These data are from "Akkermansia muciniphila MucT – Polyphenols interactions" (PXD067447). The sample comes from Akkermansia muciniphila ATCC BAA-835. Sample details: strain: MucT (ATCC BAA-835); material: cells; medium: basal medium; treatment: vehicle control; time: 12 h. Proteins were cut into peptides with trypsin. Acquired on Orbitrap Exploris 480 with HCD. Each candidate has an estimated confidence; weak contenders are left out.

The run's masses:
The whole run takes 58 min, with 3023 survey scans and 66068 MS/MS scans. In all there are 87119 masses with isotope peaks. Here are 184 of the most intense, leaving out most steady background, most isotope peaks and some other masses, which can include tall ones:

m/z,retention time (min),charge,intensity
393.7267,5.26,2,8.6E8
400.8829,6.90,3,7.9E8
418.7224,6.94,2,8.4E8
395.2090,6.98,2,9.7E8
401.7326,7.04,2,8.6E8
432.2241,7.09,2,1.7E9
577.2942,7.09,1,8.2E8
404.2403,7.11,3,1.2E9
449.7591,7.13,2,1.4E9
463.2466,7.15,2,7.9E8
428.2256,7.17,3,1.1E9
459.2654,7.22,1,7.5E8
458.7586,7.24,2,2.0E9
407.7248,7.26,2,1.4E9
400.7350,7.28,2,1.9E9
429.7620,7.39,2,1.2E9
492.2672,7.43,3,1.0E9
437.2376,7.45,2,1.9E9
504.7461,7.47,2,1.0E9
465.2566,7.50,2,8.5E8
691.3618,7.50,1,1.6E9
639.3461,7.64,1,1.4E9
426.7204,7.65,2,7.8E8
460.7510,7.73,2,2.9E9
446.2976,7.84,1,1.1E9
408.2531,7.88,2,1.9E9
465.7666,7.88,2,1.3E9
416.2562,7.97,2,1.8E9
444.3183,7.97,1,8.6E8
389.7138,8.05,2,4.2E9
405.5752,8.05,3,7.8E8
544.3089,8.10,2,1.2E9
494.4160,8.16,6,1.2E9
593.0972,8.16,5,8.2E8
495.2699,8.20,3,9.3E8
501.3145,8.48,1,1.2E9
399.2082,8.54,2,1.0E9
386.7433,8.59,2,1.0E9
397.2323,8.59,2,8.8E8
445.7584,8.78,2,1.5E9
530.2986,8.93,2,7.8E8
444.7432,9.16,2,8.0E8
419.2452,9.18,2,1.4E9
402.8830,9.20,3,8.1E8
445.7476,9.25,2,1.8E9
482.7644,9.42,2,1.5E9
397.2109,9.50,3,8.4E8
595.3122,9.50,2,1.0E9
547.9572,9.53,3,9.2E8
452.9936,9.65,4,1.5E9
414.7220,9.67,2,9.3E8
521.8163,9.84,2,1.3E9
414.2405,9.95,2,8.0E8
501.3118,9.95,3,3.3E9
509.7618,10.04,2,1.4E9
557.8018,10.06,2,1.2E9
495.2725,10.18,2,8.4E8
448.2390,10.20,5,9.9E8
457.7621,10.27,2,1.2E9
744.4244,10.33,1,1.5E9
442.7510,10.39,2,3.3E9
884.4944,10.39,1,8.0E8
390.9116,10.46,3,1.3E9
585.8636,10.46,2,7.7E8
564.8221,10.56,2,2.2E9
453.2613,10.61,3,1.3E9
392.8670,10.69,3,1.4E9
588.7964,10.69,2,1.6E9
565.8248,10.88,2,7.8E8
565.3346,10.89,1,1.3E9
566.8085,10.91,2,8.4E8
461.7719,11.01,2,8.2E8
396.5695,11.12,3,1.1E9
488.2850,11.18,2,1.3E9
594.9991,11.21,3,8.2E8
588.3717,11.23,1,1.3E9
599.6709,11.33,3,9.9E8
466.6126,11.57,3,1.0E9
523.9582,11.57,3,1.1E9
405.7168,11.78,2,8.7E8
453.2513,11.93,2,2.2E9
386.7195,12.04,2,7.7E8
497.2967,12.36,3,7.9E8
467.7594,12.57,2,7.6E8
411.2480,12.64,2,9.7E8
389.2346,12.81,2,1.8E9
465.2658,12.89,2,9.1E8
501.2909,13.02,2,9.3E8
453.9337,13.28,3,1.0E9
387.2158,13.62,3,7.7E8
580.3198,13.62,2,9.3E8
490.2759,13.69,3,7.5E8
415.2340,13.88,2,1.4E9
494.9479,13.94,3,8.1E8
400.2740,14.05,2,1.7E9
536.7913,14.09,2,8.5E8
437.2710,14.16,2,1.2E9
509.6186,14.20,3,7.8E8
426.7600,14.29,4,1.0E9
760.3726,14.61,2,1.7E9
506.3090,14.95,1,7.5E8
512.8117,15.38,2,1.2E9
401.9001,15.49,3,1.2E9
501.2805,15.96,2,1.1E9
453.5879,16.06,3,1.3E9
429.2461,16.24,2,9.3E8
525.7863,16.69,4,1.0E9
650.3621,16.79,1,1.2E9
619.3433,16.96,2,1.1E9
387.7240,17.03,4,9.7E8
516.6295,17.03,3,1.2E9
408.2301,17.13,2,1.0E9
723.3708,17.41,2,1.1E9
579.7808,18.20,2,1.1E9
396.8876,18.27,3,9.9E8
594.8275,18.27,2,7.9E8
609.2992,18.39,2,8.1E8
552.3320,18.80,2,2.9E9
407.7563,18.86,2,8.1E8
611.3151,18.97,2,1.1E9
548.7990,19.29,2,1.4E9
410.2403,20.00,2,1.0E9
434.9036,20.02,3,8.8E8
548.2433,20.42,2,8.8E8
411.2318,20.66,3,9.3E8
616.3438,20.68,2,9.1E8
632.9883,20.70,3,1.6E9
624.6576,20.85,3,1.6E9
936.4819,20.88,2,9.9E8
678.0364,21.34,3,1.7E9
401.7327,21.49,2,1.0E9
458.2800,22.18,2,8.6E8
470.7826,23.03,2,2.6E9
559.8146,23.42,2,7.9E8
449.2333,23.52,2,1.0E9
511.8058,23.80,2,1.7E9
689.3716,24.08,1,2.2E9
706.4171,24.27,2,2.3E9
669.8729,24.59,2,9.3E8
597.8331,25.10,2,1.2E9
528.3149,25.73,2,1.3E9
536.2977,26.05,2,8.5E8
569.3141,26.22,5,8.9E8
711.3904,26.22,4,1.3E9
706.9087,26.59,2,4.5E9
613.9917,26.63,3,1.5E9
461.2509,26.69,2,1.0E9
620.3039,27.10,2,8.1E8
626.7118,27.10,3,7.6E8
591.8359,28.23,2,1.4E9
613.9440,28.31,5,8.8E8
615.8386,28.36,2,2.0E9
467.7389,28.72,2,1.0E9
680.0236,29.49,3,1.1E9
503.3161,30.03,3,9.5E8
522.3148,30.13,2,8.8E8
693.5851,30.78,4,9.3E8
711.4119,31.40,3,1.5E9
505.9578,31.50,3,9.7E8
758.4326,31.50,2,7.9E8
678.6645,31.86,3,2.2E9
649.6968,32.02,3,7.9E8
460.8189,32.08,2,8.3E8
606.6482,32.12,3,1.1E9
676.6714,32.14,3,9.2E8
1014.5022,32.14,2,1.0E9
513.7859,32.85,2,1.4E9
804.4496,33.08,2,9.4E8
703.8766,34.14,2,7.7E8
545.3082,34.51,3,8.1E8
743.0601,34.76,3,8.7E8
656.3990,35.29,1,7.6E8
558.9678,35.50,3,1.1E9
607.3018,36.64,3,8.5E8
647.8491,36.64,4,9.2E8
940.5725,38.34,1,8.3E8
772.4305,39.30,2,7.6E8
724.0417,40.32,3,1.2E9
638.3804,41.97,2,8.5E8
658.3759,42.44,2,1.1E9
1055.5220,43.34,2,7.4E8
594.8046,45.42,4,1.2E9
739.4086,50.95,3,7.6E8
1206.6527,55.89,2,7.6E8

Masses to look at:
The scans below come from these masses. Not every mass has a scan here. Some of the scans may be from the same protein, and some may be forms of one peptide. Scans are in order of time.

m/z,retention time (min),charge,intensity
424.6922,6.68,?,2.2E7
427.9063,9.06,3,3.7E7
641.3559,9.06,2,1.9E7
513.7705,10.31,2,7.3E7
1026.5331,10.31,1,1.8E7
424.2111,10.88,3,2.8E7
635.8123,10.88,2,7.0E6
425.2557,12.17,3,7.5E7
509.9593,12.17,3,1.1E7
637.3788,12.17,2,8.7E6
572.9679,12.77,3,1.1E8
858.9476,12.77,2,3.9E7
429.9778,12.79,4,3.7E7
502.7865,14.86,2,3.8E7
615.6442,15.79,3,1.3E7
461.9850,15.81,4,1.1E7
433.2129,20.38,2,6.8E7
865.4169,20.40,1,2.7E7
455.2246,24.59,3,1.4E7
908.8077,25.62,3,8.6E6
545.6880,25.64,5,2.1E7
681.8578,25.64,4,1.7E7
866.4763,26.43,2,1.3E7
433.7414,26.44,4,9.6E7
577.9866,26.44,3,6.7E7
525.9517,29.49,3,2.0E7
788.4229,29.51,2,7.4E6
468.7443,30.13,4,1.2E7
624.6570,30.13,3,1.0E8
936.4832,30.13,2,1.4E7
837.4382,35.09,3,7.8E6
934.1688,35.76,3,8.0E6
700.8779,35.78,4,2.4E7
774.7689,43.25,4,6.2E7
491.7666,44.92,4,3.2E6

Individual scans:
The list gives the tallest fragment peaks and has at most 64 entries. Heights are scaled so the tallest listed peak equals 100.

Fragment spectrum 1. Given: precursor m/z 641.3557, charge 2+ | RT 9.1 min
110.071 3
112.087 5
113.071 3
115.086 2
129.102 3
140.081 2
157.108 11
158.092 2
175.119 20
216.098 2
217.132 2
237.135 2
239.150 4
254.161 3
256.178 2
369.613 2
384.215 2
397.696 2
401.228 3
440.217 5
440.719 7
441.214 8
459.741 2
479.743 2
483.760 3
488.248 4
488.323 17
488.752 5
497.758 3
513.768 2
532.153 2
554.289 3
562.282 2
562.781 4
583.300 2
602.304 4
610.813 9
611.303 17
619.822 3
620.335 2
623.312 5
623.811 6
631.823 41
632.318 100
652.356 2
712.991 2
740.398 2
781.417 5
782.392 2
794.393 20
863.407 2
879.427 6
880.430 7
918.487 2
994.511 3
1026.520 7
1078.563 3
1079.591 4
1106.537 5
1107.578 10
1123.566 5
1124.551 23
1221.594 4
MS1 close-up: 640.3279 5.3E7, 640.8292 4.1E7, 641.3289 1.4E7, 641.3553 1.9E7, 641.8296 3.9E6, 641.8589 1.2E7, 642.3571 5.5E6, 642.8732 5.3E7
Assigned peaks:
| m/z | ion |
|---|---|
| 175.12 | y_1 |
| 488.32 | y_4 |
| 740.40 | y_6 |
| 1026.52 | y_9 |
| 513.77 | y_9++ |
| 256.18 | b_2 |
| 794.39 | b_7 |
| 397.70 | b_7++ |
| 441.21 | b_8++ |
| 994.51 | b_9 |
| 497.76 | b_9++ |
| 1107.58 | b_10 |
| 554.29 | b_10++ |
| 157.11 | y_1-H2O |
| 158.09 | y_1-NH3 |
| 583.30 | y_10-NH3++ |
| 239.15 | b_2-NH3 |
| 863.41 | b_8-H2O |
| 488.75 | b_9-H2O++ |
| 1079.59 | a_10 |
| 110.07 | imm(H) |
| 112.09 | imm(R-NH3) |
Candidate: VRSQAHDSILR (prob. 99%)

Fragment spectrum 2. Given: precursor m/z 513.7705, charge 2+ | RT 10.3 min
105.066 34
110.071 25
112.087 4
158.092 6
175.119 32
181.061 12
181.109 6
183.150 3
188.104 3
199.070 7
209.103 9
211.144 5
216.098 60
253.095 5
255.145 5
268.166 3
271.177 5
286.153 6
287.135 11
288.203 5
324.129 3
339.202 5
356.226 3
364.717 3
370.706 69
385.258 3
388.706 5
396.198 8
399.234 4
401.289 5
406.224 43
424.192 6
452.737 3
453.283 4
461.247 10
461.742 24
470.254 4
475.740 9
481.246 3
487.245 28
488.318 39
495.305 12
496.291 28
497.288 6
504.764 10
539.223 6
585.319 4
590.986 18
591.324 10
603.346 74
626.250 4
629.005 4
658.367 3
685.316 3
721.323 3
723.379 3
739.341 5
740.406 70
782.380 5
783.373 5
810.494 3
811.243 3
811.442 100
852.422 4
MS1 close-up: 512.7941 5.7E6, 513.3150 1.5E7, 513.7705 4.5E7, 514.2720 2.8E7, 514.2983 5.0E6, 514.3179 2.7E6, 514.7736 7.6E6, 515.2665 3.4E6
Relative to scan 1, the neutral mass is about 255.17 Da lighter. Recurring here: that scan's y_1, y_4 and y_6. Shifted by that mass: scan 1's b_7 to 539.22 (b_5 here), b_9 to 739.34 (b_7 here), b_10 to 852.42 (b_8 here).
Assigned peaks:
| m/z | ion |
|---|---|
| 175.12 | y_1 |
| 288.20 | y_2 |
| 401.29 | y_3 |
| 488.32 | y_4 |
| 603.35 | y_5 |
| 740.41 | y_6 |
| 370.71 | y_6++ |
| 811.44 | y_7 |
| 406.22 | y_7++ |
| 470.25 | y_8++ |
| 216.10 | b_2 |
| 287.14 | b_3 |
| 424.19 | b_4 |
| 539.22 | b_5 |
| 626.25 | b_6 |
| 739.34 | b_7 |
| 852.42 | b_8 |
| 158.09 | y_1-NH3 |
| 271.18 | y_2-NH3 |
| 723.38 | y_6-NH3 |
| 461.25 | y_8-H2O++ |
| 461.74 | y_8-NH3++ |
| 199.07 | b_2-NH3 |
| 721.32 | b_7-H2O |
| 188.10 | a_2 |
| 396.20 | a_4 |
| 504.76 | p-H2O++ |
| 181.11 | internal-AH-CO |
| 209.10 | internal-AH |
| 253.10 | internal-HD |
| 324.13 | internal-AHD |
| 110.07 | imm(H) |
| 112.09 | imm(R-NH3) |
Candidate: SQAHDSILR (prob. 99%)

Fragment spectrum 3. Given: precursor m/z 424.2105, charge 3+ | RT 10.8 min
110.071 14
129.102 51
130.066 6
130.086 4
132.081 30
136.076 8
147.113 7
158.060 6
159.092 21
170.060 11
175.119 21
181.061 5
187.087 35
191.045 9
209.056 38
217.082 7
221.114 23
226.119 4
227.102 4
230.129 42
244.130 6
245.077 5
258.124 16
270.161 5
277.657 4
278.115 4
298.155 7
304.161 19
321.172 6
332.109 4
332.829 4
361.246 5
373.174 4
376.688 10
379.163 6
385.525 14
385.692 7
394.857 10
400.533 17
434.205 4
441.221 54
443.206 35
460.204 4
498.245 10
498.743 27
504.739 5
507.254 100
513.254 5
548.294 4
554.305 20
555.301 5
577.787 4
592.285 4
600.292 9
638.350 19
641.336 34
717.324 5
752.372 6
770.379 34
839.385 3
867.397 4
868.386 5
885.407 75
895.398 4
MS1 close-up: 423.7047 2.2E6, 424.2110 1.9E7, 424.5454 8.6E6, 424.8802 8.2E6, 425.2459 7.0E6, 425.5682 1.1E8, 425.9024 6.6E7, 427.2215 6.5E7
Assigned peaks:
| m/z | ion |
|---|---|
| 175.12 | y_1 |
| 304.16 | y_2 |
| 441.22 | y_3 |
| 221.11 | y_3++ |
| 554.31 | y_4 |
| 277.66 | y_4++ |
| 641.34 | y_5 |
| 321.17 | y_5++ |
| 770.38 | y_6 |
| 385.69 | y_6++ |
| 885.41 | y_7 |
| 443.21 | y_7++ |
| 507.25 | y_8++ |
| 600.29 | y_9++ |
| 400.53 | y_9+++ |
| 258.12 | b_2 |
| 717.32 | b_6 |
| 752.37 | y_6-H2O |
| 376.69 | y_6-H2O++ |
| 867.40 | y_7-H2O |
| 868.39 | y_7-NH3 |
| 434.21 | y_7-H2O++ |
| 498.25 | y_8-H2O++ |
| 498.74 | y_8-NH3++ |
| 230.13 | a_2 |
| 217.08 | internal-ES |
| 244.13 | internal-KD |
| 245.08 | internal-DE |
| 332.11 | internal-DES |
| 373.17 | internal-KDE |
| 460.20 | internal-KDES |
| 110.07 | imm(H) |
| 159.09 | imm(W) |
Candidate: AWKDESLHER (prob. 99%)

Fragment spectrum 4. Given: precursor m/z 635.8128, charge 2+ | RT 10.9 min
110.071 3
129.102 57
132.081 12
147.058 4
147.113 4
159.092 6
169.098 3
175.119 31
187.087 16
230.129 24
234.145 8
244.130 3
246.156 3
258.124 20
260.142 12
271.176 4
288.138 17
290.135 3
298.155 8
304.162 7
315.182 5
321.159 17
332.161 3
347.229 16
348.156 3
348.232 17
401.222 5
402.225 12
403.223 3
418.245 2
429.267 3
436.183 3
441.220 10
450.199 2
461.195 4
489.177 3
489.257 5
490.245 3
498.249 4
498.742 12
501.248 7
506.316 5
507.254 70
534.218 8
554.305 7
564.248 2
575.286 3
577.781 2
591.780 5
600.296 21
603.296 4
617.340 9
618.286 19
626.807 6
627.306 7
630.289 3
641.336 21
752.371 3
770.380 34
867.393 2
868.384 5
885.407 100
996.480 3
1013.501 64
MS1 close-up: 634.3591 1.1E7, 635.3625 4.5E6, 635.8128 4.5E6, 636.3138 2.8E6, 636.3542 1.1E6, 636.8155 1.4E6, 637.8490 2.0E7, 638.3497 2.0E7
Same neutral mass as scan 3, in a different charge state and at about the same time. Shared peaks include that scan's y_2, y_3, y_4, y_5, y_6, y_7, y_8++ and y_9++.
Assigned peaks:
| m/z | ion |
|---|---|
| 175.12 | y_1 |
| 304.16 | y_2 |
| 441.22 | y_3 |
| 554.31 | y_4 |
| 641.34 | y_5 |
| 770.38 | y_6 |
| 885.41 | y_7 |
| 1013.50 | y_8 |
| 507.25 | y_8++ |
| 600.30 | y_9++ |
| 258.12 | b_2 |
| 501.25 | b_4 |
| 630.29 | b_5 |
| 752.37 | y_6-H2O |
| 867.39 | y_7-H2O |
| 868.38 | y_7-NH3 |
| 996.48 | y_8-NH3 |
| 498.25 | y_8-H2O++ |
| 498.74 | y_8-NH3++ |
| 591.78 | y_9-NH3++ |
| 230.13 | a_2 |
| 626.81 | p-H2O++ |
| 244.13 | internal-KD |
| 315.18 | internal-WK |
| 110.07 | imm(H) |
| 159.09 | imm(W) |
| 627.31 | p-H2O++ iso1 |
Candidate: AWKDESLHER (prob. 99%)

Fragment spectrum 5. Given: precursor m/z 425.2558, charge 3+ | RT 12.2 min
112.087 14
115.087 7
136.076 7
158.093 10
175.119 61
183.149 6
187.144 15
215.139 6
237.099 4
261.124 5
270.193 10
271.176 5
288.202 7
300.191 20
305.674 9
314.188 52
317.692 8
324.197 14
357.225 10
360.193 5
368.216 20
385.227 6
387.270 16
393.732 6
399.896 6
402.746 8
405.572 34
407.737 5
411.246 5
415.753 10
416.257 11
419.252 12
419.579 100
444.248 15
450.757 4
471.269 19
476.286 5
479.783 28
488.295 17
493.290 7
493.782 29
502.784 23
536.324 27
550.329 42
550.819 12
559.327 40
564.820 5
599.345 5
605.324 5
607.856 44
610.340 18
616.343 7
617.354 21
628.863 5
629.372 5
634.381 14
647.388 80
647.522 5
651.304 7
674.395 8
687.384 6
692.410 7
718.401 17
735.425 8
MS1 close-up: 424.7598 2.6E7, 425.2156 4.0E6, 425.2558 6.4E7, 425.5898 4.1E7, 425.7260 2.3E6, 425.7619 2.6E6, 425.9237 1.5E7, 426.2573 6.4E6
Assigned peaks:
| m/z | ion |
|---|---|
| 175.12 | y_1 |
| 288.20 | y_2 |
| 387.27 | y_3 |
| 550.33 | y_4 |
| 647.39 | y_5 |
| 324.20 | y_5++ |
| 502.78 | y_8++ |
| 559.33 | y_9++ |
| 270.19 | b_2 |
| 357.23 | b_3 |
| 471.27 | b_4 |
| 314.19 | b_5++ |
| 444.25 | b_7++ |
| 493.78 | b_8++ |
| 158.09 | y_1-NH3 |
| 271.18 | y_2-NH3 |
| 393.73 | y_6-NH3++ |
| 450.76 | y_7-NH3++ |
| 550.82 | y_9-NH3++ |
| 610.34 | b_5-NH3 |
| 305.67 | b_5-NH3++ |
| 419.25 | p-H2O+++ |
| 419.58 | p-NH3+++ |
| 261.12 | internal-PY |
| 360.19 | internal-PYV |
| 112.09 | imm(R-NH3) |
| 136.08 | imm(Y) |
Candidate: RLSNRPYVIR (prob. 99%)

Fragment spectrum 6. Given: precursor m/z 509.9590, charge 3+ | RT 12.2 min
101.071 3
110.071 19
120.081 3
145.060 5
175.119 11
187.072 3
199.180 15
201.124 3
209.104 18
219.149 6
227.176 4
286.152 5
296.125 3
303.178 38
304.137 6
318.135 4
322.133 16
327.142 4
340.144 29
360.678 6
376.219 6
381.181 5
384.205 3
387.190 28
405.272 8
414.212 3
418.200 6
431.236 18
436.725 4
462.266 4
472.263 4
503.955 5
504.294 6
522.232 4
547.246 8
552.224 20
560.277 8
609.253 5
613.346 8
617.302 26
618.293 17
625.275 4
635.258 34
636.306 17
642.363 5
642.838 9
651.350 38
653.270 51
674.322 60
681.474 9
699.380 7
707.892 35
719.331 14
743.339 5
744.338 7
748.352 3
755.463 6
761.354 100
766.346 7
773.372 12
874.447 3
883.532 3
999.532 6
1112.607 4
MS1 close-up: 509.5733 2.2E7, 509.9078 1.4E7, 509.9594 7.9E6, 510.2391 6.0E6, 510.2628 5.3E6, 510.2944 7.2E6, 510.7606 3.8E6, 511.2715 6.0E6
Assigned peaks:
| m/z | ion |
|---|---|
| 175.12 | y_1 |
| 303.18 | y_2 |
| 418.20 | y_3 |
| 547.25 | y_4 |
| 719.33 | y_6 |
| 651.35 | y_11++ |
| 707.89 | y_12++ |
| 472.26 | y_12+++ |
| 227.18 | b_2 |
| 681.47 | b_6 |
| 405.27 | b_7++ |
| 613.35 | b_11++ |
| 286.15 | y_2-NH3 |
| 642.84 | y_11-NH3++ |
| 699.38 | y_12-NH3++ |
| 199.18 | a_2 |
| 503.96 | p-H2O+++ |
| 101.07 | imm(Q) |
| 504.29 | p-H2O+++ iso1 |
Candidate: LLGRIKQTAEDQR (prob. 99%)

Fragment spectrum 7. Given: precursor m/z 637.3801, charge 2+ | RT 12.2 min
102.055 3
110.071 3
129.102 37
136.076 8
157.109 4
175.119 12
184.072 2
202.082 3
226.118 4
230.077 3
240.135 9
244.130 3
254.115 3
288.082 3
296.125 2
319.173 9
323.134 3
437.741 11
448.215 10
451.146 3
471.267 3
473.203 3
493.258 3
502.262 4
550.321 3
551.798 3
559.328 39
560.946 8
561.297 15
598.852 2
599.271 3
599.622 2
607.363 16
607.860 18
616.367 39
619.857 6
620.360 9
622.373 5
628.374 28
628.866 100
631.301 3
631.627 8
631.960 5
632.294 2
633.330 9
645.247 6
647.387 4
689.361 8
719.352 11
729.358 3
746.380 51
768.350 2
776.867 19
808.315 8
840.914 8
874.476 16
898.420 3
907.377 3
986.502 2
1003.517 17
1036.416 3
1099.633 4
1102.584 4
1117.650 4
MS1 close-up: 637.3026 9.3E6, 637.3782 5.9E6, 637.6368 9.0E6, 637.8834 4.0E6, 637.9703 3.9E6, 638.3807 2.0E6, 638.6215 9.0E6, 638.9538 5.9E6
The same neutral mass as scan 5, in a different charge state and at about the same time. Shared peaks include that scan's b_4, y_1, y_5 and y_9++.
Assigned peaks:
| m/z | ion |
|---|---|
| 175.12 | y_1 |
| 647.39 | y_5 |
| 1117.65 | y_9 |
| 559.33 | y_9++ |
| 471.27 | b_4 |
| 1099.63 | b_9 |
| 550.32 | b_9++ |
| 157.11 | y_1-H2O |
| 628.37 | p-H2O++ |
| 628.87 | p-NH3++ |
| 136.08 | imm(Y) |
Candidate: RLSNRPYVIR (prob. 90%)
Likely also present: NDKDGDYVEKGQLEGSR [z=3] - b_2 230.08, y_3 319.17, y_4 448.22, y_5 561.30, b_6 645.25, y_6 689.36, y_7 746.38, b_7 808.32, y_8 874.48, b_8 907.38, y_9 1003.52, b_9 1036.42, y_10 1102.58

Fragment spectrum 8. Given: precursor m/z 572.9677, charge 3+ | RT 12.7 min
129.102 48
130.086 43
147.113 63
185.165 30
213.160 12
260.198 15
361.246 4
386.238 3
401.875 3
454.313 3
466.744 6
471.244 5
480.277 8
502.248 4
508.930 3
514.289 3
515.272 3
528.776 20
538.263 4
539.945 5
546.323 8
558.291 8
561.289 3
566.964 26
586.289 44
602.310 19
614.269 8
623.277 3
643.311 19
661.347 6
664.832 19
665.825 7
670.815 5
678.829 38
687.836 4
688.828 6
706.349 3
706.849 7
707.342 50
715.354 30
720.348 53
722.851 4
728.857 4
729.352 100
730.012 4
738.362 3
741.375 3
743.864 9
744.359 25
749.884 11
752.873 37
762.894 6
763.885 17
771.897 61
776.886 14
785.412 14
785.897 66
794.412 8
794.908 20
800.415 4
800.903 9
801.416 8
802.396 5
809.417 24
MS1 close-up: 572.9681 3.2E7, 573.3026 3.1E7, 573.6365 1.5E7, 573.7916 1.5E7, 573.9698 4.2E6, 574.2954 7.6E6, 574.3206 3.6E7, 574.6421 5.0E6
Assigned peaks:
| m/z | ion |
|---|---|
| 147.11 | y_1 |
| 260.20 | y_2 |
| 361.25 | y_3 |
| 546.32 | y_5 |
| 661.35 | y_6 |
| 466.74 | y_8++ |
| 602.31 | y_10++ |
| 752.87 | y_13++ |
| 502.25 | y_13+++ |
| 809.42 | y_14++ |
| 539.95 | y_14+++ |
| 213.16 | b_2 |
| 514.29 | b_5 |
| 785.41 | b_7 |
| 528.78 | b_9++ |
| 586.29 | b_10++ |
| 643.31 | b_11++ |
| 678.83 | b_12++ |
| 729.35 | b_13++ |
| 785.90 | b_14++ |
| 129.10 | y_1-H2O |
| 130.09 | y_1-NH3 |
| 743.86 | y_13-H2O++ |
| 744.36 | y_13-NH3++ |
| 800.42 | y_14-H2O++ |
| 800.90 | y_14-NH3++ |
| 720.35 | b_13-H2O++ |
| 776.89 | b_14-H2O++ |
| 185.17 | a_2 |
| 566.96 | p-H2O+++ |
Candidate: VLSVDRDRDDNATLK (prob. 99%)

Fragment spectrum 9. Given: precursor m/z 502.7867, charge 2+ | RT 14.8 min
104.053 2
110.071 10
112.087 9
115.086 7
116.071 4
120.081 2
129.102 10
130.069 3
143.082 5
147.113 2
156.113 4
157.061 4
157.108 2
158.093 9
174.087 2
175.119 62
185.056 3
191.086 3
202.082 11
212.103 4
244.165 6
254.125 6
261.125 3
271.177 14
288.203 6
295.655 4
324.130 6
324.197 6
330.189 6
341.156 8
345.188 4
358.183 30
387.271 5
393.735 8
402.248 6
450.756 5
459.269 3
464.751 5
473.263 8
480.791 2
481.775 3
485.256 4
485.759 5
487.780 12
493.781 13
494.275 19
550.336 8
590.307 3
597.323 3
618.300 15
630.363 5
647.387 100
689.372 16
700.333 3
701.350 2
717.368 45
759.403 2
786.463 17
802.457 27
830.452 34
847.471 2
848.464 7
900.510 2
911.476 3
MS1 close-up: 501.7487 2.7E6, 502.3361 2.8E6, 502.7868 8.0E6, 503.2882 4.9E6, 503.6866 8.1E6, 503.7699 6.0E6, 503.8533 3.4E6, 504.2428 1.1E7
Compared with scan 5, this peptide measures about 269.19 Da lighter. The peaks in common include that scan's y_1, y_2, y_3, y_4, y_5 and y_5++. Moved by the same mass: scan 5's b_4 to 202.08 (b_2 here).
Assigned peaks:
| m/z | ion |
|---|---|
| 175.12 | y_1 |
| 288.20 | y_2 |
| 387.27 | y_3 |
| 550.34 | y_4 |
| 647.39 | y_5 |
| 324.20 | y_5++ |
| 402.25 | y_6++ |
| 459.27 | y_7++ |
| 202.08 | b_2 |
| 358.18 | b_3 |
| 618.30 | b_5 |
| 717.37 | b_6 |
| 830.45 | b_7 |
| 157.11 | y_1-H2O |
| 158.09 | y_1-NH3 |
| 271.18 | y_2-NH3 |
| 630.36 | y_5-NH3 |
| 786.46 | y_6-NH3 |
| 393.74 | y_6-NH3++ |
| 900.51 | y_7-NH3 |
| 450.76 | y_7-NH3++ |
| 185.06 | b_2-NH3 |
| 341.16 | b_3-NH3 |
| 174.09 | a_2 |
| 330.19 | a_3 |
| 590.31 | a_5 |
| 689.37 | a_6 |
| 802.46 | a_7 |
| 493.78 | p-H2O++ |
| 494.28 | p-NH3++ |
| 261.13 | internal-PY |
| 112.09 | imm(R-NH3) |
Candidate: SNRPYVIR (prob. 99%)

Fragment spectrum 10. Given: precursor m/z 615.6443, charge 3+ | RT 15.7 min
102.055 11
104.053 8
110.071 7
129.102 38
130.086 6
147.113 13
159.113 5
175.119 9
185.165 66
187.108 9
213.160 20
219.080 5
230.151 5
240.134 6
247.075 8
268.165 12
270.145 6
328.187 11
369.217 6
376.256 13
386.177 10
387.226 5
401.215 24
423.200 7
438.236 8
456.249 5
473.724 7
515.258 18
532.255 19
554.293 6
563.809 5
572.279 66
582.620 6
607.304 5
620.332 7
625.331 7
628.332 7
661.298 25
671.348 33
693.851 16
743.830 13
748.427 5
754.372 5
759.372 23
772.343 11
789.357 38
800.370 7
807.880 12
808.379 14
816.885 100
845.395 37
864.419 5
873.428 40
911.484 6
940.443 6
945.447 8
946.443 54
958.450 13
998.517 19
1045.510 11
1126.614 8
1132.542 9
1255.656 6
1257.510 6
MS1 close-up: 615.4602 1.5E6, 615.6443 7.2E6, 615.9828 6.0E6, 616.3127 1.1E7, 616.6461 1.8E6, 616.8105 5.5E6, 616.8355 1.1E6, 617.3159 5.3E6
Assigned peaks:
| m/z | ion |
|---|---|
| 147.11 | y_1 |
| 376.26 | y_3 |
| 620.33 | y_5 |
| 748.43 | y_6 |
| 911.48 | y_7 |
| 456.25 | y_7++ |
| 998.52 | y_8 |
| 1126.61 | y_9 |
| 563.81 | y_9++ |
| 1255.66 | y_10 |
| 628.33 | y_10++ |
| 693.85 | y_11++ |
| 759.37 | y_12++ |
| 816.89 | y_13++ |
| 873.43 | y_14++ |
| 582.62 | y_14+++ |
| 213.16 | b_2 |
| 328.19 | b_3 |
| 129.10 | y_1-H2O |
| 130.09 | y_1-NH3 |
| 807.88 | y_13-H2O++ |
| 808.38 | y_13-NH3++ |
| 864.42 | y_14-H2O++ |
| 185.17 | a_2 |
| 219.08 | internal-DM-CO |
| 230.15 | internal-TK |
| 247.08 | internal-DM |
| 102.06 | imm(E) |
| 104.05 | imm(M) |
Candidate: VLDMMEKSYKEDTKK (prob. 99%)

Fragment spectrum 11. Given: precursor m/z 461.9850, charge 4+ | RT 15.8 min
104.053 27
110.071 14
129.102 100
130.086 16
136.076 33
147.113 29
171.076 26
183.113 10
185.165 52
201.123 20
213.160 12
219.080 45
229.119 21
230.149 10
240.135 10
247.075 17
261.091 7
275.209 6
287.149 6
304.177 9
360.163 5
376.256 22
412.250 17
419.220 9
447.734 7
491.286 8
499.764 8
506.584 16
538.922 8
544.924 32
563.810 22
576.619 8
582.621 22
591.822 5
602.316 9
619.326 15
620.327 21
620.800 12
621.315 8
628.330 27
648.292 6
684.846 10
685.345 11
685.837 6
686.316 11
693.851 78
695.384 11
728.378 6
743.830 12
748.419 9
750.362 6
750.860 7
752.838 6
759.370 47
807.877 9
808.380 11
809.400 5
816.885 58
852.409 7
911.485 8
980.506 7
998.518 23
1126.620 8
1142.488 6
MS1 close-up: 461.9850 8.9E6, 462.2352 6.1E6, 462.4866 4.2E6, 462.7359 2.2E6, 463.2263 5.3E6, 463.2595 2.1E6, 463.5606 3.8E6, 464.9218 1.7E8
Same neutral mass as scan 10, in a different charge state and at about the same time. Shared peaks include that scan's y_8, y_9, y_9++, y_10++, y_11++, y_12++, y_13++ and y_14+++.
Assigned peaks:
| m/z | ion |
|---|---|
| 147.11 | y_1 |
| 275.21 | y_2 |
| 376.26 | y_3 |
| 491.29 | y_4 |
| 620.33 | y_5 |
| 748.42 | y_6 |
| 911.49 | y_7 |
| 998.52 | y_8 |
| 499.76 | y_8++ |
| 1126.62 | y_9 |
| 563.81 | y_9++ |
| 628.33 | y_10++ |
| 419.22 | y_10+++ |
| 693.85 | y_11++ |
| 759.37 | y_12++ |
| 506.58 | y_12+++ |
| 816.89 | y_13++ |
| 544.92 | y_13+++ |
| 582.62 | y_14+++ |
| 213.16 | b_2 |
| 129.10 | y_1-H2O |
| 130.09 | y_1-NH3 |
| 602.32 | y_5-H2O |
| 447.73 | y_7-NH3++ |
| 980.51 | y_8-H2O |
| 619.33 | y_10-H2O++ |
| 684.85 | y_11-H2O++ |
| 685.35 | y_11-NH3++ |
| 750.36 | y_12-H2O++ |
| 750.86 | y_12-NH3++ |
| 807.88 | y_13-H2O++ |
| 808.38 | y_13-NH3++ |
| 185.17 | a_2 |
| 201.12 | internal-LD-CO |
| 219.08 | internal-DM-CO |
| 229.12 | internal-LD |
| 230.15 | internal-TK |
| 247.08 | internal-DM |
| 261.09 | internal-ME |
| 104.05 | imm(M) |
| 136.08 | imm(Y) |
Candidate: VLDMMEKSYKEDTKK (prob. 99%)

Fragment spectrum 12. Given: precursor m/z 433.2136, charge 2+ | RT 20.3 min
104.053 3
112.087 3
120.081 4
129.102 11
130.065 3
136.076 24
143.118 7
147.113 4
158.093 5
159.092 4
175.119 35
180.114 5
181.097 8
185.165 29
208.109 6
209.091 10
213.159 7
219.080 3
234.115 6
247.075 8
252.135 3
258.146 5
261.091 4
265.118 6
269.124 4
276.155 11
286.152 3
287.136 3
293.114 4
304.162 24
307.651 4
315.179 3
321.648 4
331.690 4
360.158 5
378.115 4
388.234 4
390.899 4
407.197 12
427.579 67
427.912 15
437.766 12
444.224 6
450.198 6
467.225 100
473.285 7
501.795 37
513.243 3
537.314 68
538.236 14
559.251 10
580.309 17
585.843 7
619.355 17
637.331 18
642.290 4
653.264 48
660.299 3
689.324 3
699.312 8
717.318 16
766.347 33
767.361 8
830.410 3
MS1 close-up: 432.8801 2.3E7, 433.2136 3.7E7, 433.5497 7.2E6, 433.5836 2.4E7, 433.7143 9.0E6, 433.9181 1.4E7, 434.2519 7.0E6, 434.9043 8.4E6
Against scan 10, this peptide measures about 979.50 Da lighter. The peaks in common include that scan's b_2 and y_1. Moved by the same mass: that scan's y_10 to 276.16 (y_2 here).
Assigned peaks:
| m/z | ion |
|---|---|
| 147.11 | y_1 |
| 276.16 | y_2 |
| 407.20 | y_3 |
| 538.24 | y_4 |
| 653.26 | y_5 |
| 766.35 | y_6 |
| 213.16 | b_2 |
| 129.10 | y_1-H2O |
| 258.15 | y_2-H2O |
| 185.17 | a_2 |
| 360.16 | internal-LDM |
| 378.12 | internal-DMM |
| 104.05 | imm(M) |
Candidate: VLDMMEK (prob. 99%)
Likely also present: KWEDTGLYER [z=3] - y_1 175.12, y_2 304.16, b_2 315.18, b_3 444.22, y_3 467.23, b_4 559.25, y_4 580.31, y_5 637.33, b_5 660.30, b_6 717.32, b_7 830.41

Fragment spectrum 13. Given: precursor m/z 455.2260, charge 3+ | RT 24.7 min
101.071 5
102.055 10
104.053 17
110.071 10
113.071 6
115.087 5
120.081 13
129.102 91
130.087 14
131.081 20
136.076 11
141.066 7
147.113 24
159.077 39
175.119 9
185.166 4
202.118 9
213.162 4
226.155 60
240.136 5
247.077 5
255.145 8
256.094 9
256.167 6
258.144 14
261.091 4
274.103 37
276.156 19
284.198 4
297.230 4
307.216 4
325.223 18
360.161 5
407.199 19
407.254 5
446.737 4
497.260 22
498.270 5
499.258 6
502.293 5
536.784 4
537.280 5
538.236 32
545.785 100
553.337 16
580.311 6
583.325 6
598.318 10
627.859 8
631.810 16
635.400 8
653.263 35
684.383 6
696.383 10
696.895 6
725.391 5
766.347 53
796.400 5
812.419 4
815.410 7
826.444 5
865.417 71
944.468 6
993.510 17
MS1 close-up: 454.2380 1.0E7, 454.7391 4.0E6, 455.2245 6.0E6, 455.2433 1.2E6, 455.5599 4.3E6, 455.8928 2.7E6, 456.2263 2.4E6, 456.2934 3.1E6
Against scan 12, the neutral mass is about 498.24 Da heavier. Recurring here: scan 12's y_1, y_2, y_3, y_4, y_5 and y_6.
Assigned peaks:
| m/z | ion |
|---|---|
| 147.11 | y_1 |
| 276.16 | y_2 |
| 407.20 | y_3 |
| 538.24 | y_4 |
| 653.26 | y_5 |
| 766.35 | y_6 |
| 865.42 | y_7 |
| 993.51 | y_8 |
| 497.26 | y_8++ |
| 545.79 | y_9++ |
| 631.81 | y_11++ |
| 159.08 | b_2 |
| 274.10 | b_3 |
| 598.32 | b_6 |
| 129.10 | y_1-H2O |
| 130.09 | y_1-NH3 |
| 258.14 | y_2-H2O |
| 536.78 | y_9-H2O++ |
| 141.07 | b_2-H2O |
| 256.09 | b_3-H2O |
| 580.31 | b_6-H2O |
| 131.08 | a_2 |
| 185.17 | internal-VL-CO |
| 213.16 | internal-VL |
| 226.16 | internal-PK |
| 247.08 | internal-DM |
| 261.09 | internal-ME |
| 325.22 | internal-PKV |
| 360.16 | internal-LDM |
| 553.34 | internal-PKVLD |
| 102.06 | imm(E) |
| 104.05 | imm(M) |
Candidate: TGDPKVLDMMEK (prob. 99%)

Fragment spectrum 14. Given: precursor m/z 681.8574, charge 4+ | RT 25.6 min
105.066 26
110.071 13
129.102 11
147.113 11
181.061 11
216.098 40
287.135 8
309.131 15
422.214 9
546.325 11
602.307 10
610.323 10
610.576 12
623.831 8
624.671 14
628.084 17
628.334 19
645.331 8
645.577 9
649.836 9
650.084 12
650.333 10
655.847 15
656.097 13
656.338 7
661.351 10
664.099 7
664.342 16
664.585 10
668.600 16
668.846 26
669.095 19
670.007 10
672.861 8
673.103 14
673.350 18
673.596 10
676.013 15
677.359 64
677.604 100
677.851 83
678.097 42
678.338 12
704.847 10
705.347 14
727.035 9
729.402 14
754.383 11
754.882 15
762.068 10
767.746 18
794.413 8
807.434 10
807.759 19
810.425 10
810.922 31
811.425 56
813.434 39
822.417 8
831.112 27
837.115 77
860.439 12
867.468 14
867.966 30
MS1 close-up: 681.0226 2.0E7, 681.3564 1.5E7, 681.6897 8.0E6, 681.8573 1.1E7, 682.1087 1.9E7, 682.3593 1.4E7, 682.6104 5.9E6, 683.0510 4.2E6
Compared with scan 8, this peptide measures about 1007.52 Da heavier. Recurring here: that scan's y_1, y_5, y_6 and y_10++.
Assigned peaks:
| m/z | ion |
|---|---|
| 147.11 | y_1 |
| 546.33 | y_5 |
| 661.35 | y_6 |
| 602.31 | y_10++ |
| 729.40 | y_19+++ |
| 767.75 | y_20+++ |
| 813.43 | y_21+++ |
| 610.32 | y_21++++ |
| 837.12 | y_22+++ |
| 628.08 | y_22++++ |
| 216.10 | b_2 |
| 287.14 | b_3 |
| 727.04 | b_19+++ |
| 822.42 | b_22+++ |
| 129.10 | y_1-H2O |
| 677.36 | p-H2O++++ |
| 677.60 | p-NH3++++ |
| 110.07 | imm(H) |
| 610.58 | y_21++++ iso1 |
| 628.33 | y_22++++ iso1 |
| 677.85 | p-NH3++++ iso1 |
| 678.10 | p-NH3++++ iso2 |
Candidate: SQAHDSILRVLSVDRDRDDNATLK (prob. 90%)

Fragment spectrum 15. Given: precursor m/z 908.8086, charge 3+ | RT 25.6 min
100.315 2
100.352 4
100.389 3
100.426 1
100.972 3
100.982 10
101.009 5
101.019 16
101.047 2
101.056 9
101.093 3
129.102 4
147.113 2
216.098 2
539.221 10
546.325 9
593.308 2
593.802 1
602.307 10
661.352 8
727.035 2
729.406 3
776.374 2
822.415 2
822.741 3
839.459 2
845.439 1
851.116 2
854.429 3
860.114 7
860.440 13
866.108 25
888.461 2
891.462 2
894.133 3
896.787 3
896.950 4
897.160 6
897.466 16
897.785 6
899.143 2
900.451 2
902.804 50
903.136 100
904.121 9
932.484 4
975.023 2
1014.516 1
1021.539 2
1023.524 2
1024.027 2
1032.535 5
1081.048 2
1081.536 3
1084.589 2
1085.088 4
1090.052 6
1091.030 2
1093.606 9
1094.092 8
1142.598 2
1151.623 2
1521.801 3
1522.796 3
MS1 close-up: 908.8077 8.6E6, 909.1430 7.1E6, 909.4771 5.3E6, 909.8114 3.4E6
Same neutral mass as scan 14, at another charge and at about the same time. Shared peaks include scan 14's b_2, y_1, y_5, y_6 and y_10++.
Assigned peaks:
| m/z | ion |
|---|---|
| 147.11 | y_1 |
| 546.33 | y_5 |
| 661.35 | y_6 |
| 776.37 | y_7 |
| 932.48 | y_8 |
| 602.31 | y_10++ |
| 1093.61 | y_19++ |
| 216.10 | b_2 |
| 539.22 | b_5 |
| 1521.80 | b_14 |
| 839.46 | b_15++ |
| 975.02 | b_17++ |
| 1032.54 | b_18++ |
| 1090.05 | b_19++ |
| 129.10 | y_1-H2O |
| 593.31 | y_10-H2O++ |
| 593.80 | y_10-NH3++ |
| 1084.59 | y_19-H2O++ |
| 1085.09 | y_19-NH3++ |
| 1142.60 | y_20-NH3++ |
| 888.46 | b_16-NH3++ |
| 1023.52 | b_18-H2O++ |
| 1024.03 | b_18-NH3++ |
| 1081.05 | b_19-H2O++ |
| 1081.54 | b_19-NH3++ |
| 902.80 | p-H2O+++ |
| 903.14 | p-NH3+++ |
| 1522.80 | b_14 iso1 |
Candidate: SQAHDSILRVLSVDRDRDDNATLK (prob. 90%)

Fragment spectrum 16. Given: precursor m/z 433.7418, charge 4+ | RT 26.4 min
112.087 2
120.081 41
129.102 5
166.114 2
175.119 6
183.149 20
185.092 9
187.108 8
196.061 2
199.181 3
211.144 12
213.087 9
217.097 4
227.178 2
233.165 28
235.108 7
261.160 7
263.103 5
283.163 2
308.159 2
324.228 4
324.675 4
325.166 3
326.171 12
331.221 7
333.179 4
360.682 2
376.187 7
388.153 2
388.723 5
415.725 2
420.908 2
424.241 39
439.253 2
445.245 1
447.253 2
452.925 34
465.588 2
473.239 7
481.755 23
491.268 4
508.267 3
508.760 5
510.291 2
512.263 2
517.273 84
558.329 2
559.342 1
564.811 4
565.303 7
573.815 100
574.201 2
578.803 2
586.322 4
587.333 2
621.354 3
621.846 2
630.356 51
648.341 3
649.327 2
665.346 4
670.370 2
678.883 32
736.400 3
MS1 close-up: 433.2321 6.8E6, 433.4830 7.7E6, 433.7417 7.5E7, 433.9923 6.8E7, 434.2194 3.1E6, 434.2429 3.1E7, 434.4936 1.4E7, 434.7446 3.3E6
Assigned peaks:
| m/z | ion |
|---|---|
| 175.12 | y_1 |
| 331.22 | y_2 |
| 166.11 | y_2++ |
| 648.34 | y_5 |
| 324.68 | y_5++ |
| 388.72 | y_6++ |
| 424.24 | y_7++ |
| 283.16 | y_7+++ |
| 481.76 | y_8++ |
| 517.27 | y_9++ |
| 573.82 | y_10++ |
| 630.36 | y_11++ |
| 678.88 | y_12++ |
| 452.93 | y_12+++ |
| 736.40 | y_13++ |
| 491.27 | y_13+++ |
| 261.16 | b_2 |
| 376.19 | b_3 |
| 473.24 | b_4 |
| 586.32 | b_5 |
| 415.73 | y_7-NH3++ |
| 508.27 | y_9-H2O++ |
| 508.76 | y_9-NH3++ |
| 564.81 | y_10-H2O++ |
| 565.30 | y_10-NH3++ |
| 621.35 | y_11-H2O++ |
| 621.85 | y_11-NH3++ |
| 670.37 | y_12-NH3++ |
| 233.17 | a_2 |
| 445.25 | a_4 |
| 558.33 | a_5 |
| 183.15 | internal-PL-CO |
| 185.09 | internal-DP-CO |
| 199.18 | internal-LI-CO |
| 211.14 | internal-PL |
| 213.09 | internal-DP |
| 227.18 | internal-LI |
| 235.11 | internal-FD-CO |
| 263.10 | internal-FD |
| 324.23 | internal-PLI |
| 326.17 | internal-DPL |
| 439.25 | internal-DPLI |
| 510.29 | internal-PLIAD |
| 112.09 | imm(R-NH3) |
| 120.08 | imm(F) |
Candidate: LFDPLIADAKTSERR (prob. 99%)

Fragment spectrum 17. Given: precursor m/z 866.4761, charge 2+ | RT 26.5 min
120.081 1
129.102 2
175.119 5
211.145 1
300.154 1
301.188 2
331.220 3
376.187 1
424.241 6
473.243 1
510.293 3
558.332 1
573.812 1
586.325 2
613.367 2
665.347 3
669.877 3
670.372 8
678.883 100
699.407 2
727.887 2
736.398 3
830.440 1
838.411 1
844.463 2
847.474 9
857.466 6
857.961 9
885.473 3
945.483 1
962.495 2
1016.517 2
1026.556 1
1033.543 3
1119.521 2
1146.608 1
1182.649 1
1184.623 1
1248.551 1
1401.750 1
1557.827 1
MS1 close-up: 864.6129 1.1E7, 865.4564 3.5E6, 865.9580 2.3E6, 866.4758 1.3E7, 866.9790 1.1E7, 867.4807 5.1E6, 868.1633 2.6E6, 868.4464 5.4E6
Same neutral mass as scan 16, at another charge and at about the same time. The peaks in common include that scan's b_4, b_5, y_1, y_2, y_7++, y_10++, y_12++ and y_13++.
Assigned peaks:
| m/z | ion |
|---|---|
| 175.12 | y_1 |
| 331.22 | y_2 |
| 847.47 | y_7 |
| 424.24 | y_7++ |
| 962.50 | y_8 |
| 1033.54 | y_9 |
| 573.81 | y_10++ |
| 678.88 | y_12++ |
| 736.40 | y_13++ |
| 376.19 | b_3 |
| 473.24 | b_4 |
| 586.33 | b_5 |
| 699.41 | b_6 |
| 885.47 | b_8 |
| 1557.83 | b_14 |
| 830.44 | y_7-NH3 |
| 945.48 | y_8-NH3 |
| 1016.52 | y_9-NH3 |
| 669.88 | y_12-H2O++ |
| 670.37 | y_12-NH3++ |
| 727.89 | y_13-NH3++ |
| 558.33 | a_5 |
| 857.47 | p-H2O++ |
| 857.96 | p-NH3++ |
| 211.15 | internal-PL |
| 300.15 | internal-IAD |
| 301.19 | internal-AKT |
| 510.29 | internal-PLIAD |
| 120.08 | imm(F) |
Candidate: LFDPLIADAKTSERR (prob. 99%)

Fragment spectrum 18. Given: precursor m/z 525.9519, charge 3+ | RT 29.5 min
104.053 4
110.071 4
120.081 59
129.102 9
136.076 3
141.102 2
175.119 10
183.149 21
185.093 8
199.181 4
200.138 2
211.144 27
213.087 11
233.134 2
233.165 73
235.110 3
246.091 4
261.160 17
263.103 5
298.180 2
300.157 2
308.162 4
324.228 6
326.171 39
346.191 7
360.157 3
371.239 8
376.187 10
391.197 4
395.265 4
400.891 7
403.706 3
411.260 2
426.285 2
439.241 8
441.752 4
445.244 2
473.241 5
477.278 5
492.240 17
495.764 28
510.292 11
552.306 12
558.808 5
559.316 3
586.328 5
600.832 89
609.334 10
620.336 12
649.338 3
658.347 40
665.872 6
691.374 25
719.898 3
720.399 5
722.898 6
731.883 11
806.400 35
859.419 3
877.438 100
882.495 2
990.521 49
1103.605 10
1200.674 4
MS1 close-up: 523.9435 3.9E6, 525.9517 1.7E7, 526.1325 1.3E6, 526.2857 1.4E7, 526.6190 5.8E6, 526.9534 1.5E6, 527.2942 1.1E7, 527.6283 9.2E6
Relative to scan 17, the neutral mass is about 156.10 Da lighter. Shared peaks include that scan's b_3, b_4, b_5 and y_1. Moved by the same mass, divided by the ion's charge: that scan's y_7 to 691.37 (y_6 here), y_7++ to 346.19 (y_6++ here), y_8 to 806.40 (y_7 here), y_9 to 877.44 (y_8 here), y_10++ to 495.76 (y_9++ here).
Assigned peaks:
| m/z | ion |
|---|---|
| 175.12 | y_1 |
| 391.20 | y_3 |
| 492.24 | y_4 |
| 620.34 | y_5 |
| 691.37 | y_6 |
| 346.19 | y_6++ |
| 806.40 | y_7 |
| 403.71 | y_7++ |
| 877.44 | y_8 |
| 990.52 | y_9 |
| 495.76 | y_9++ |
| 1103.61 | y_10 |
| 552.31 | y_10++ |
| 600.83 | y_11++ |
| 400.89 | y_11+++ |
| 658.35 | y_12++ |
| 731.88 | y_13++ |
| 261.16 | b_2 |
| 376.19 | b_3 |
| 473.24 | b_4 |
| 586.33 | b_5 |
| 859.42 | y_8-H2O |
| 649.34 | y_12-H2O++ |
| 233.17 | a_2 |
| 445.24 | a_4 |
| 183.15 | internal-PL-CO |
| 185.09 | internal-DP-CO |
| 200.14 | internal-AK |
| 211.14 | internal-PL |
| 213.09 | internal-DP |
| 235.11 | internal-FD-CO |
| 263.10 | internal-FD |
| 300.16 | internal-IAD |
| 324.23 | internal-PLI |
| 326.17 | internal-DPL |
| 360.16 | internal-FDP |
| 395.27 | internal-PLIA |
| 510.29 | internal-PLIAD |
| 120.08 | imm(F) |
Candidate: LFDPLIADAKTSER (prob. 99%)

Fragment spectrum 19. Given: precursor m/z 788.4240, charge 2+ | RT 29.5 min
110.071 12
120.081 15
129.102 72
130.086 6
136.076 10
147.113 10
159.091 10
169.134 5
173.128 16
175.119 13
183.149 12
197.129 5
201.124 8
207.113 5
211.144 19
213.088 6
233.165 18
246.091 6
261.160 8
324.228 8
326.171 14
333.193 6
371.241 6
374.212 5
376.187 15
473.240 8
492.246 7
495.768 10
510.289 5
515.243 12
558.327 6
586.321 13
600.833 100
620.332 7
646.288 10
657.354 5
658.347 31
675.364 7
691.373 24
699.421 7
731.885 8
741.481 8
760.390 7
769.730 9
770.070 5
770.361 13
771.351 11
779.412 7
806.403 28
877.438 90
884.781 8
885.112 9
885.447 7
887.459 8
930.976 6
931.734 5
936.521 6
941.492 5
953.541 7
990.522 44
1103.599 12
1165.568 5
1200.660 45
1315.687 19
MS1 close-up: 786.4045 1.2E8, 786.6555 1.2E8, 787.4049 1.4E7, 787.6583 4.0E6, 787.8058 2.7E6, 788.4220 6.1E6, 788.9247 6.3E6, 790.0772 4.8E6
The same neutral mass as scan 18, in a different charge state and at about the same time. Recurring here: scan 18's y_7, y_8, y_9, y_9++, y_10, y_11++, y_12++ and y_13++.
Assigned peaks:
| m/z | ion |
|---|---|
| 175.12 | y_1 |
| 492.25 | y_4 |
| 620.33 | y_5 |
| 691.37 | y_6 |
| 806.40 | y_7 |
| 877.44 | y_8 |
| 990.52 | y_9 |
| 495.77 | y_9++ |
| 1103.60 | y_10 |
| 1200.66 | y_11 |
| 600.83 | y_11++ |
| 1315.69 | y_12 |
| 658.35 | y_12++ |
| 731.89 | y_13++ |
| 261.16 | b_2 |
| 376.19 | b_3 |
| 473.24 | b_4 |
| 586.32 | b_5 |
| 233.17 | a_2 |
| 558.33 | a_5 |
| 779.41 | p-H2O++ |
| 183.15 | internal-PL-CO |
| 211.14 | internal-PL |
| 213.09 | internal-DP |
| 324.23 | internal-PLI |
| 326.17 | internal-DPL |
| 510.29 | internal-PLIAD |
| 120.08 | imm(F) |
Candidate: LFDPLIADAKTSER (prob. 99%)

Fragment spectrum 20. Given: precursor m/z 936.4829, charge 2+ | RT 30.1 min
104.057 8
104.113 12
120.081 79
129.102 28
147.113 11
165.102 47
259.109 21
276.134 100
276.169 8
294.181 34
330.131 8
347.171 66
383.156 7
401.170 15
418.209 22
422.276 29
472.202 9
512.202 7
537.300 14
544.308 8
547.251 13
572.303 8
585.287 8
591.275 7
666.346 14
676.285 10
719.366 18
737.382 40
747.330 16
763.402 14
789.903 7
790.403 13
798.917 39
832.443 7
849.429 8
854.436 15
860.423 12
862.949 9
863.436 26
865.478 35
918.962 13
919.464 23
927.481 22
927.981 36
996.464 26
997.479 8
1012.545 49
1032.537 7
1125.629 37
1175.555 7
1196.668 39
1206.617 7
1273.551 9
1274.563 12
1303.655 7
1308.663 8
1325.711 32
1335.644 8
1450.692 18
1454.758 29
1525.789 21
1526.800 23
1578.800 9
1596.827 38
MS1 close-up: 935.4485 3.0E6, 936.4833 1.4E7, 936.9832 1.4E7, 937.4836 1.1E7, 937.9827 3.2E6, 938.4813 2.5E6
Assigned peaks:
| m/z | ion |
|---|---|
| 147.11 | y_1 |
| 294.18 | y_2 |
| 422.28 | y_3 |
| 537.30 | y_4 |
| 666.35 | y_5 |
| 737.38 | y_6 |
| 865.48 | y_7 |
| 1012.55 | y_8 |
| 1125.63 | y_9 |
| 1196.67 | y_10 |
| 1325.71 | y_11 |
| 1454.76 | y_12 |
| 1525.79 | y_13 |
| 763.40 | y_13++ |
| 1596.83 | y_14 |
| 798.92 | y_14++ |
| 862.95 | y_15++ |
| 276.13 | b_2 |
| 347.17 | b_3 |
| 418.21 | b_4 |
| 547.25 | b_5 |
| 747.33 | b_7 |
| 860.42 | b_8 |
| 1206.62 | b_11 |
| 1450.69 | b_13 |
| 863.44 | b_15++ |
| 129.10 | y_1-H2O |
| 276.17 | y_2-H2O |
| 719.37 | y_6-H2O |
| 790.40 | y_14-NH3++ |
| 259.11 | b_2-NH3 |
| 927.48 | p-H2O++ |
| 330.13 | internal-AEE |
| 401.17 | internal-AAEE |
| 120.08 | imm(F) |
| 927.98 | p-H2O++ iso1 |
| 1526.80 | y_13 iso1 |
Candidate: FQAAEEALFKAEDKFK (prob. 99%)

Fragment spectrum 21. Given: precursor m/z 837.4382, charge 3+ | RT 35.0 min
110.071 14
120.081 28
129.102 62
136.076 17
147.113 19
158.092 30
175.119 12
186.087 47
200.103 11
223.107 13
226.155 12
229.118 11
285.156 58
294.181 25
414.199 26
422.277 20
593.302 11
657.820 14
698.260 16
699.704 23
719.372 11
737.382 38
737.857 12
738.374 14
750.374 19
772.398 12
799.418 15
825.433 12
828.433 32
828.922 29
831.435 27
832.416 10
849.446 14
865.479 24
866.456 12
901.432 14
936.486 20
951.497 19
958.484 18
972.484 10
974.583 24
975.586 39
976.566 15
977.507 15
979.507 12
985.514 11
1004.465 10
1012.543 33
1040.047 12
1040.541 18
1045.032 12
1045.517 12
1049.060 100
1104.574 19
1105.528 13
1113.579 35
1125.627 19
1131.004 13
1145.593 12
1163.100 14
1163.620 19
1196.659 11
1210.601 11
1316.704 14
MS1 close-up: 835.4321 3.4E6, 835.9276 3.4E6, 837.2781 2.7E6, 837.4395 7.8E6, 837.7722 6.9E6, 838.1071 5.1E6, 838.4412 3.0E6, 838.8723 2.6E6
Compared with scan 20, this peptide measures about 638.34 Da heavier. Recurring here: that scan's y_1, y_2, y_3, y_6, y_7, y_8, y_9 and y_10. Moved by the same mass: that scan's b_3 to 985.51 (b_9 here).
Assigned peaks:
| m/z | ion |
|---|---|
| 147.11 | y_1 |
| 294.18 | y_2 |
| 422.28 | y_3 |
| 737.38 | y_6 |
| 865.48 | y_7 |
| 1012.54 | y_8 |
| 1125.63 | y_9 |
| 1196.66 | y_10 |
| 936.49 | y_16++ |
| 1049.06 | y_18++ |
| 1113.58 | y_19++ |
| 1163.10 | y_20++ |
| 799.42 | y_21+++ |
| 186.09 | b_2 |
| 285.16 | b_3 |
| 414.20 | b_4 |
| 985.51 | b_9 |
| 593.30 | b_11++ |
| 657.82 | b_12++ |
| 129.10 | y_1-H2O |
| 719.37 | y_6-H2O |
| 1040.05 | y_18-H2O++ |
| 1040.54 | y_18-NH3++ |
| 1104.57 | y_19-H2O++ |
| 158.09 | a_2 |
| 831.44 | p-H2O+++ |
| 200.10 | internal-QA |
| 226.16 | internal-PK |
| 229.12 | internal-VE |
| 120.08 | imm(F) |
Candidate: NAVEPKFQAAEEALFKAEDKFK (prob. 99%)

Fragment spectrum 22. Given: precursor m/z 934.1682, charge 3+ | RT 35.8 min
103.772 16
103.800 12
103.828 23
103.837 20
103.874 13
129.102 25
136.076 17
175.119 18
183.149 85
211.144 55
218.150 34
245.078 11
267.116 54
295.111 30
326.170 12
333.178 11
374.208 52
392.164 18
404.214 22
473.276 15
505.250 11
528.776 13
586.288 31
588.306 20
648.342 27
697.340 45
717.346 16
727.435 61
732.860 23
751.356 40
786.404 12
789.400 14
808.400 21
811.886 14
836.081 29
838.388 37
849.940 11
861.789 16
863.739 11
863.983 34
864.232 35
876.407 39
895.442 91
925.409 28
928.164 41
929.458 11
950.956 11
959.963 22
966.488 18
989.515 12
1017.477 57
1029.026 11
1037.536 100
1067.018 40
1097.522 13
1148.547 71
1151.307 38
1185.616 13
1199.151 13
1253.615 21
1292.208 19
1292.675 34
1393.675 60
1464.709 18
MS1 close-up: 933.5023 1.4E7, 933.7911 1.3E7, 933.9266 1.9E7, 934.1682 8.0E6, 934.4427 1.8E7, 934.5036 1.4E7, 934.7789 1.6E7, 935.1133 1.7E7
Assigned peaks:
| m/z | ion |
|---|---|
| 218.15 | y_2 |
| 333.18 | y_3 |
| 404.21 | y_4 |
| 727.44 | y_7 |
| 528.78 | b_9++ |
| 586.29 | b_10++ |
| 849.94 | b_15++ |
| 1037.54 | b_18++ |
| 1199.15 | b_21++ |
| 129.10 | y_1-H2O |
| 1029.03 | b_18-NH3++ |
| 928.16 | p-H2O+++ |
| 326.17 | internal-DPL |
Candidate: VLSVDRDRDDNATLKLFDPLIADAK (prob. 90%)

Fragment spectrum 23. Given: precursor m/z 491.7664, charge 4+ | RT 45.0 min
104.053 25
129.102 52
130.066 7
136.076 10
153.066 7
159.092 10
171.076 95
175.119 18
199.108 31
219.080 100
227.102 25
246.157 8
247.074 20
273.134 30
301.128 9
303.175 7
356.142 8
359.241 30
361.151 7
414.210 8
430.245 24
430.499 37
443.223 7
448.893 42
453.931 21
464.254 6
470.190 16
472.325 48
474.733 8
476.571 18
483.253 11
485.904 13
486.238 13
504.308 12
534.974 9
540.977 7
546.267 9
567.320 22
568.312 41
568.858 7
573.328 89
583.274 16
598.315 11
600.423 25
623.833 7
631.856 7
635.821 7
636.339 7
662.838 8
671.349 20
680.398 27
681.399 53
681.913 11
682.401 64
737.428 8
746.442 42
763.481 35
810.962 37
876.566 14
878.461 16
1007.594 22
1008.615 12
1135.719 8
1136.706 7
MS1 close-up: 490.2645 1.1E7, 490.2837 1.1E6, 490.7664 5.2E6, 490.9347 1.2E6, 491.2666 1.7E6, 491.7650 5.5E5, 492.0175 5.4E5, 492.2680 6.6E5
Assigned peaks:
| m/z | ion |
|---|---|
| 175.12 | y_1 |
| 246.16 | y_2 |
| 359.24 | y_3 |
| 472.33 | y_4 |
| 600.42 | y_5 |
| 763.48 | y_6 |
| 876.57 | y_7 |
| 504.31 | y_8++ |
| 681.91 | y_11++ |
| 746.44 | y_12++ |
| 810.96 | y_13++ |
| 540.98 | y_13+++ |
| 573.33 | y_14+++ |
| 430.25 | y_14++++ |
| 247.07 | b_2 |
| 737.43 | y_12-H2O++ |
| 219.08 | a_2 |
| 356.14 | internal-PEE |
| 470.19 | internal-PEEN |
| 583.27 | internal-PEENI |
| 104.05 | imm(M) |
| 136.08 | imm(Y) |
| 430.50 | y_14++++ iso1 |
Candidate: DMPEENIKMLYKLLAR (prob. 99%)

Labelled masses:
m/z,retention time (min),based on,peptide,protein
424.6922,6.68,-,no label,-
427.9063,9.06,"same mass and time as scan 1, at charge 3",VRSQAHDSILR,Uncharacterized protein (B2ULS6)
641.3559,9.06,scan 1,VRSQAHDSILR,Uncharacterized protein (B2ULS6)
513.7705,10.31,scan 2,SQAHDSILR,Uncharacterized protein (B2ULS6)
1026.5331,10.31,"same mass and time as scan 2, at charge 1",SQAHDSILR,Uncharacterized protein (B2ULS6)
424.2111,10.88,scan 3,AWKDESLHER,Uncharacterized protein (B2ULS6)
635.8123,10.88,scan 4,AWKDESLHER,Uncharacterized protein (B2ULS6)
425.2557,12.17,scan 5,RLSNRPYVIR,Uncharacterized protein (B2ULS6)
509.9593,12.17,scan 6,LLGRIKQTAEDQR,Uncharacterized protein (B2ULS6)
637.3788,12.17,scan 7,RLSNRPYVIR,Uncharacterized protein (B2ULS6)
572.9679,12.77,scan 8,VLSVDRDRDDNATLK,Uncharacterized protein (B2ULS6)
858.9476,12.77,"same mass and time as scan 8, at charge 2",VLSVDRDRDDNATLK,Uncharacterized protein (B2ULS6)
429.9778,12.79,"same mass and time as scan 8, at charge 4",VLSVDRDRDDNATLK,Uncharacterized protein (B2ULS6)
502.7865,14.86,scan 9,SNRPYVIR,Uncharacterized protein (B2ULS6)
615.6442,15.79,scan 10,VLDMMEKSYKEDTKK,Uncharacterized protein (B2ULS6)
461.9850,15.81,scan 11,VLDMMEKSYKEDTKK,Uncharacterized protein (B2ULS6)
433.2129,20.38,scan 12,VLDMMEK,Uncharacterized protein (B2ULS6)
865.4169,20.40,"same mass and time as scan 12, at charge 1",VLDMMEK,Uncharacterized protein (B2ULS6)
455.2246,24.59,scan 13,TGDPKVLDMMEK,Uncharacterized protein (B2ULS6)
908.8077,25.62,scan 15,SQAHDSILRVLSVDRDRDDNATLK,Uncharacterized protein (B2ULS6)
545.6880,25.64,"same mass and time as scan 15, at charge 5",SQAHDSILRVLSVDRDRDDNATLK,Uncharacterized protein (B2ULS6)
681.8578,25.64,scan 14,SQAHDSILRVLSVDRDRDDNATLK,Uncharacterized protein (B2ULS6)
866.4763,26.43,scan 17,LFDPLIADAKTSERR,Uncharacterized protein (B2ULS6)
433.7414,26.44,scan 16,LFDPLIADAKTSERR,Uncharacterized protein (B2ULS6)
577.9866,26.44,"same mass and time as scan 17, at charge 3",LFDPLIADAKTSERR,Uncharacterized protein (B2ULS6)
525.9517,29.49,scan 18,LFDPLIADAKTSER,Uncharacterized protein (B2ULS6)
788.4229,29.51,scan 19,LFDPLIADAKTSER,Uncharacterized protein (B2ULS6)
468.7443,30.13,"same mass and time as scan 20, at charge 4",FQAAEEALFKAEDKFK,Uncharacterized protein (B2ULS6)
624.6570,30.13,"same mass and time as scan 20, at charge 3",FQAAEEALFKAEDKFK,Uncharacterized protein (B2ULS6)
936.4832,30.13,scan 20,FQAAEEALFKAEDKFK,Uncharacterized protein (B2ULS6)
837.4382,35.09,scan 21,NAVEPKFQAAEEALFKAEDKFK,Uncharacterized protein (B2ULS6)
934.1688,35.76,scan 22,VLSVDRDRDDNATLKLFDPLIADAK,Uncharacterized protein (B2ULS6)
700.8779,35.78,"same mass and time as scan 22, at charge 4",VLSVDRDRDDNATLKLFDPLIADAK,Uncharacterized protein (B2ULS6)
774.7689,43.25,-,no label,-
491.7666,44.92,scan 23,DMPEENIKMLYKLLAR,Uncharacterized protein (B2ULS6)

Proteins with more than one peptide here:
- Scans 1, 2, 3, 4, 5, 6, 7, 8, 9, 10, 11, 12, 13, 14, 15, 16, 17, 18, 19, 20, 21, 22 and 23: 17 peptides of Uncharacterized protein (Amuc_0126, B2ULS6). These scans cover residues 538-573, 596-646 and 655-699 of its 769 residues.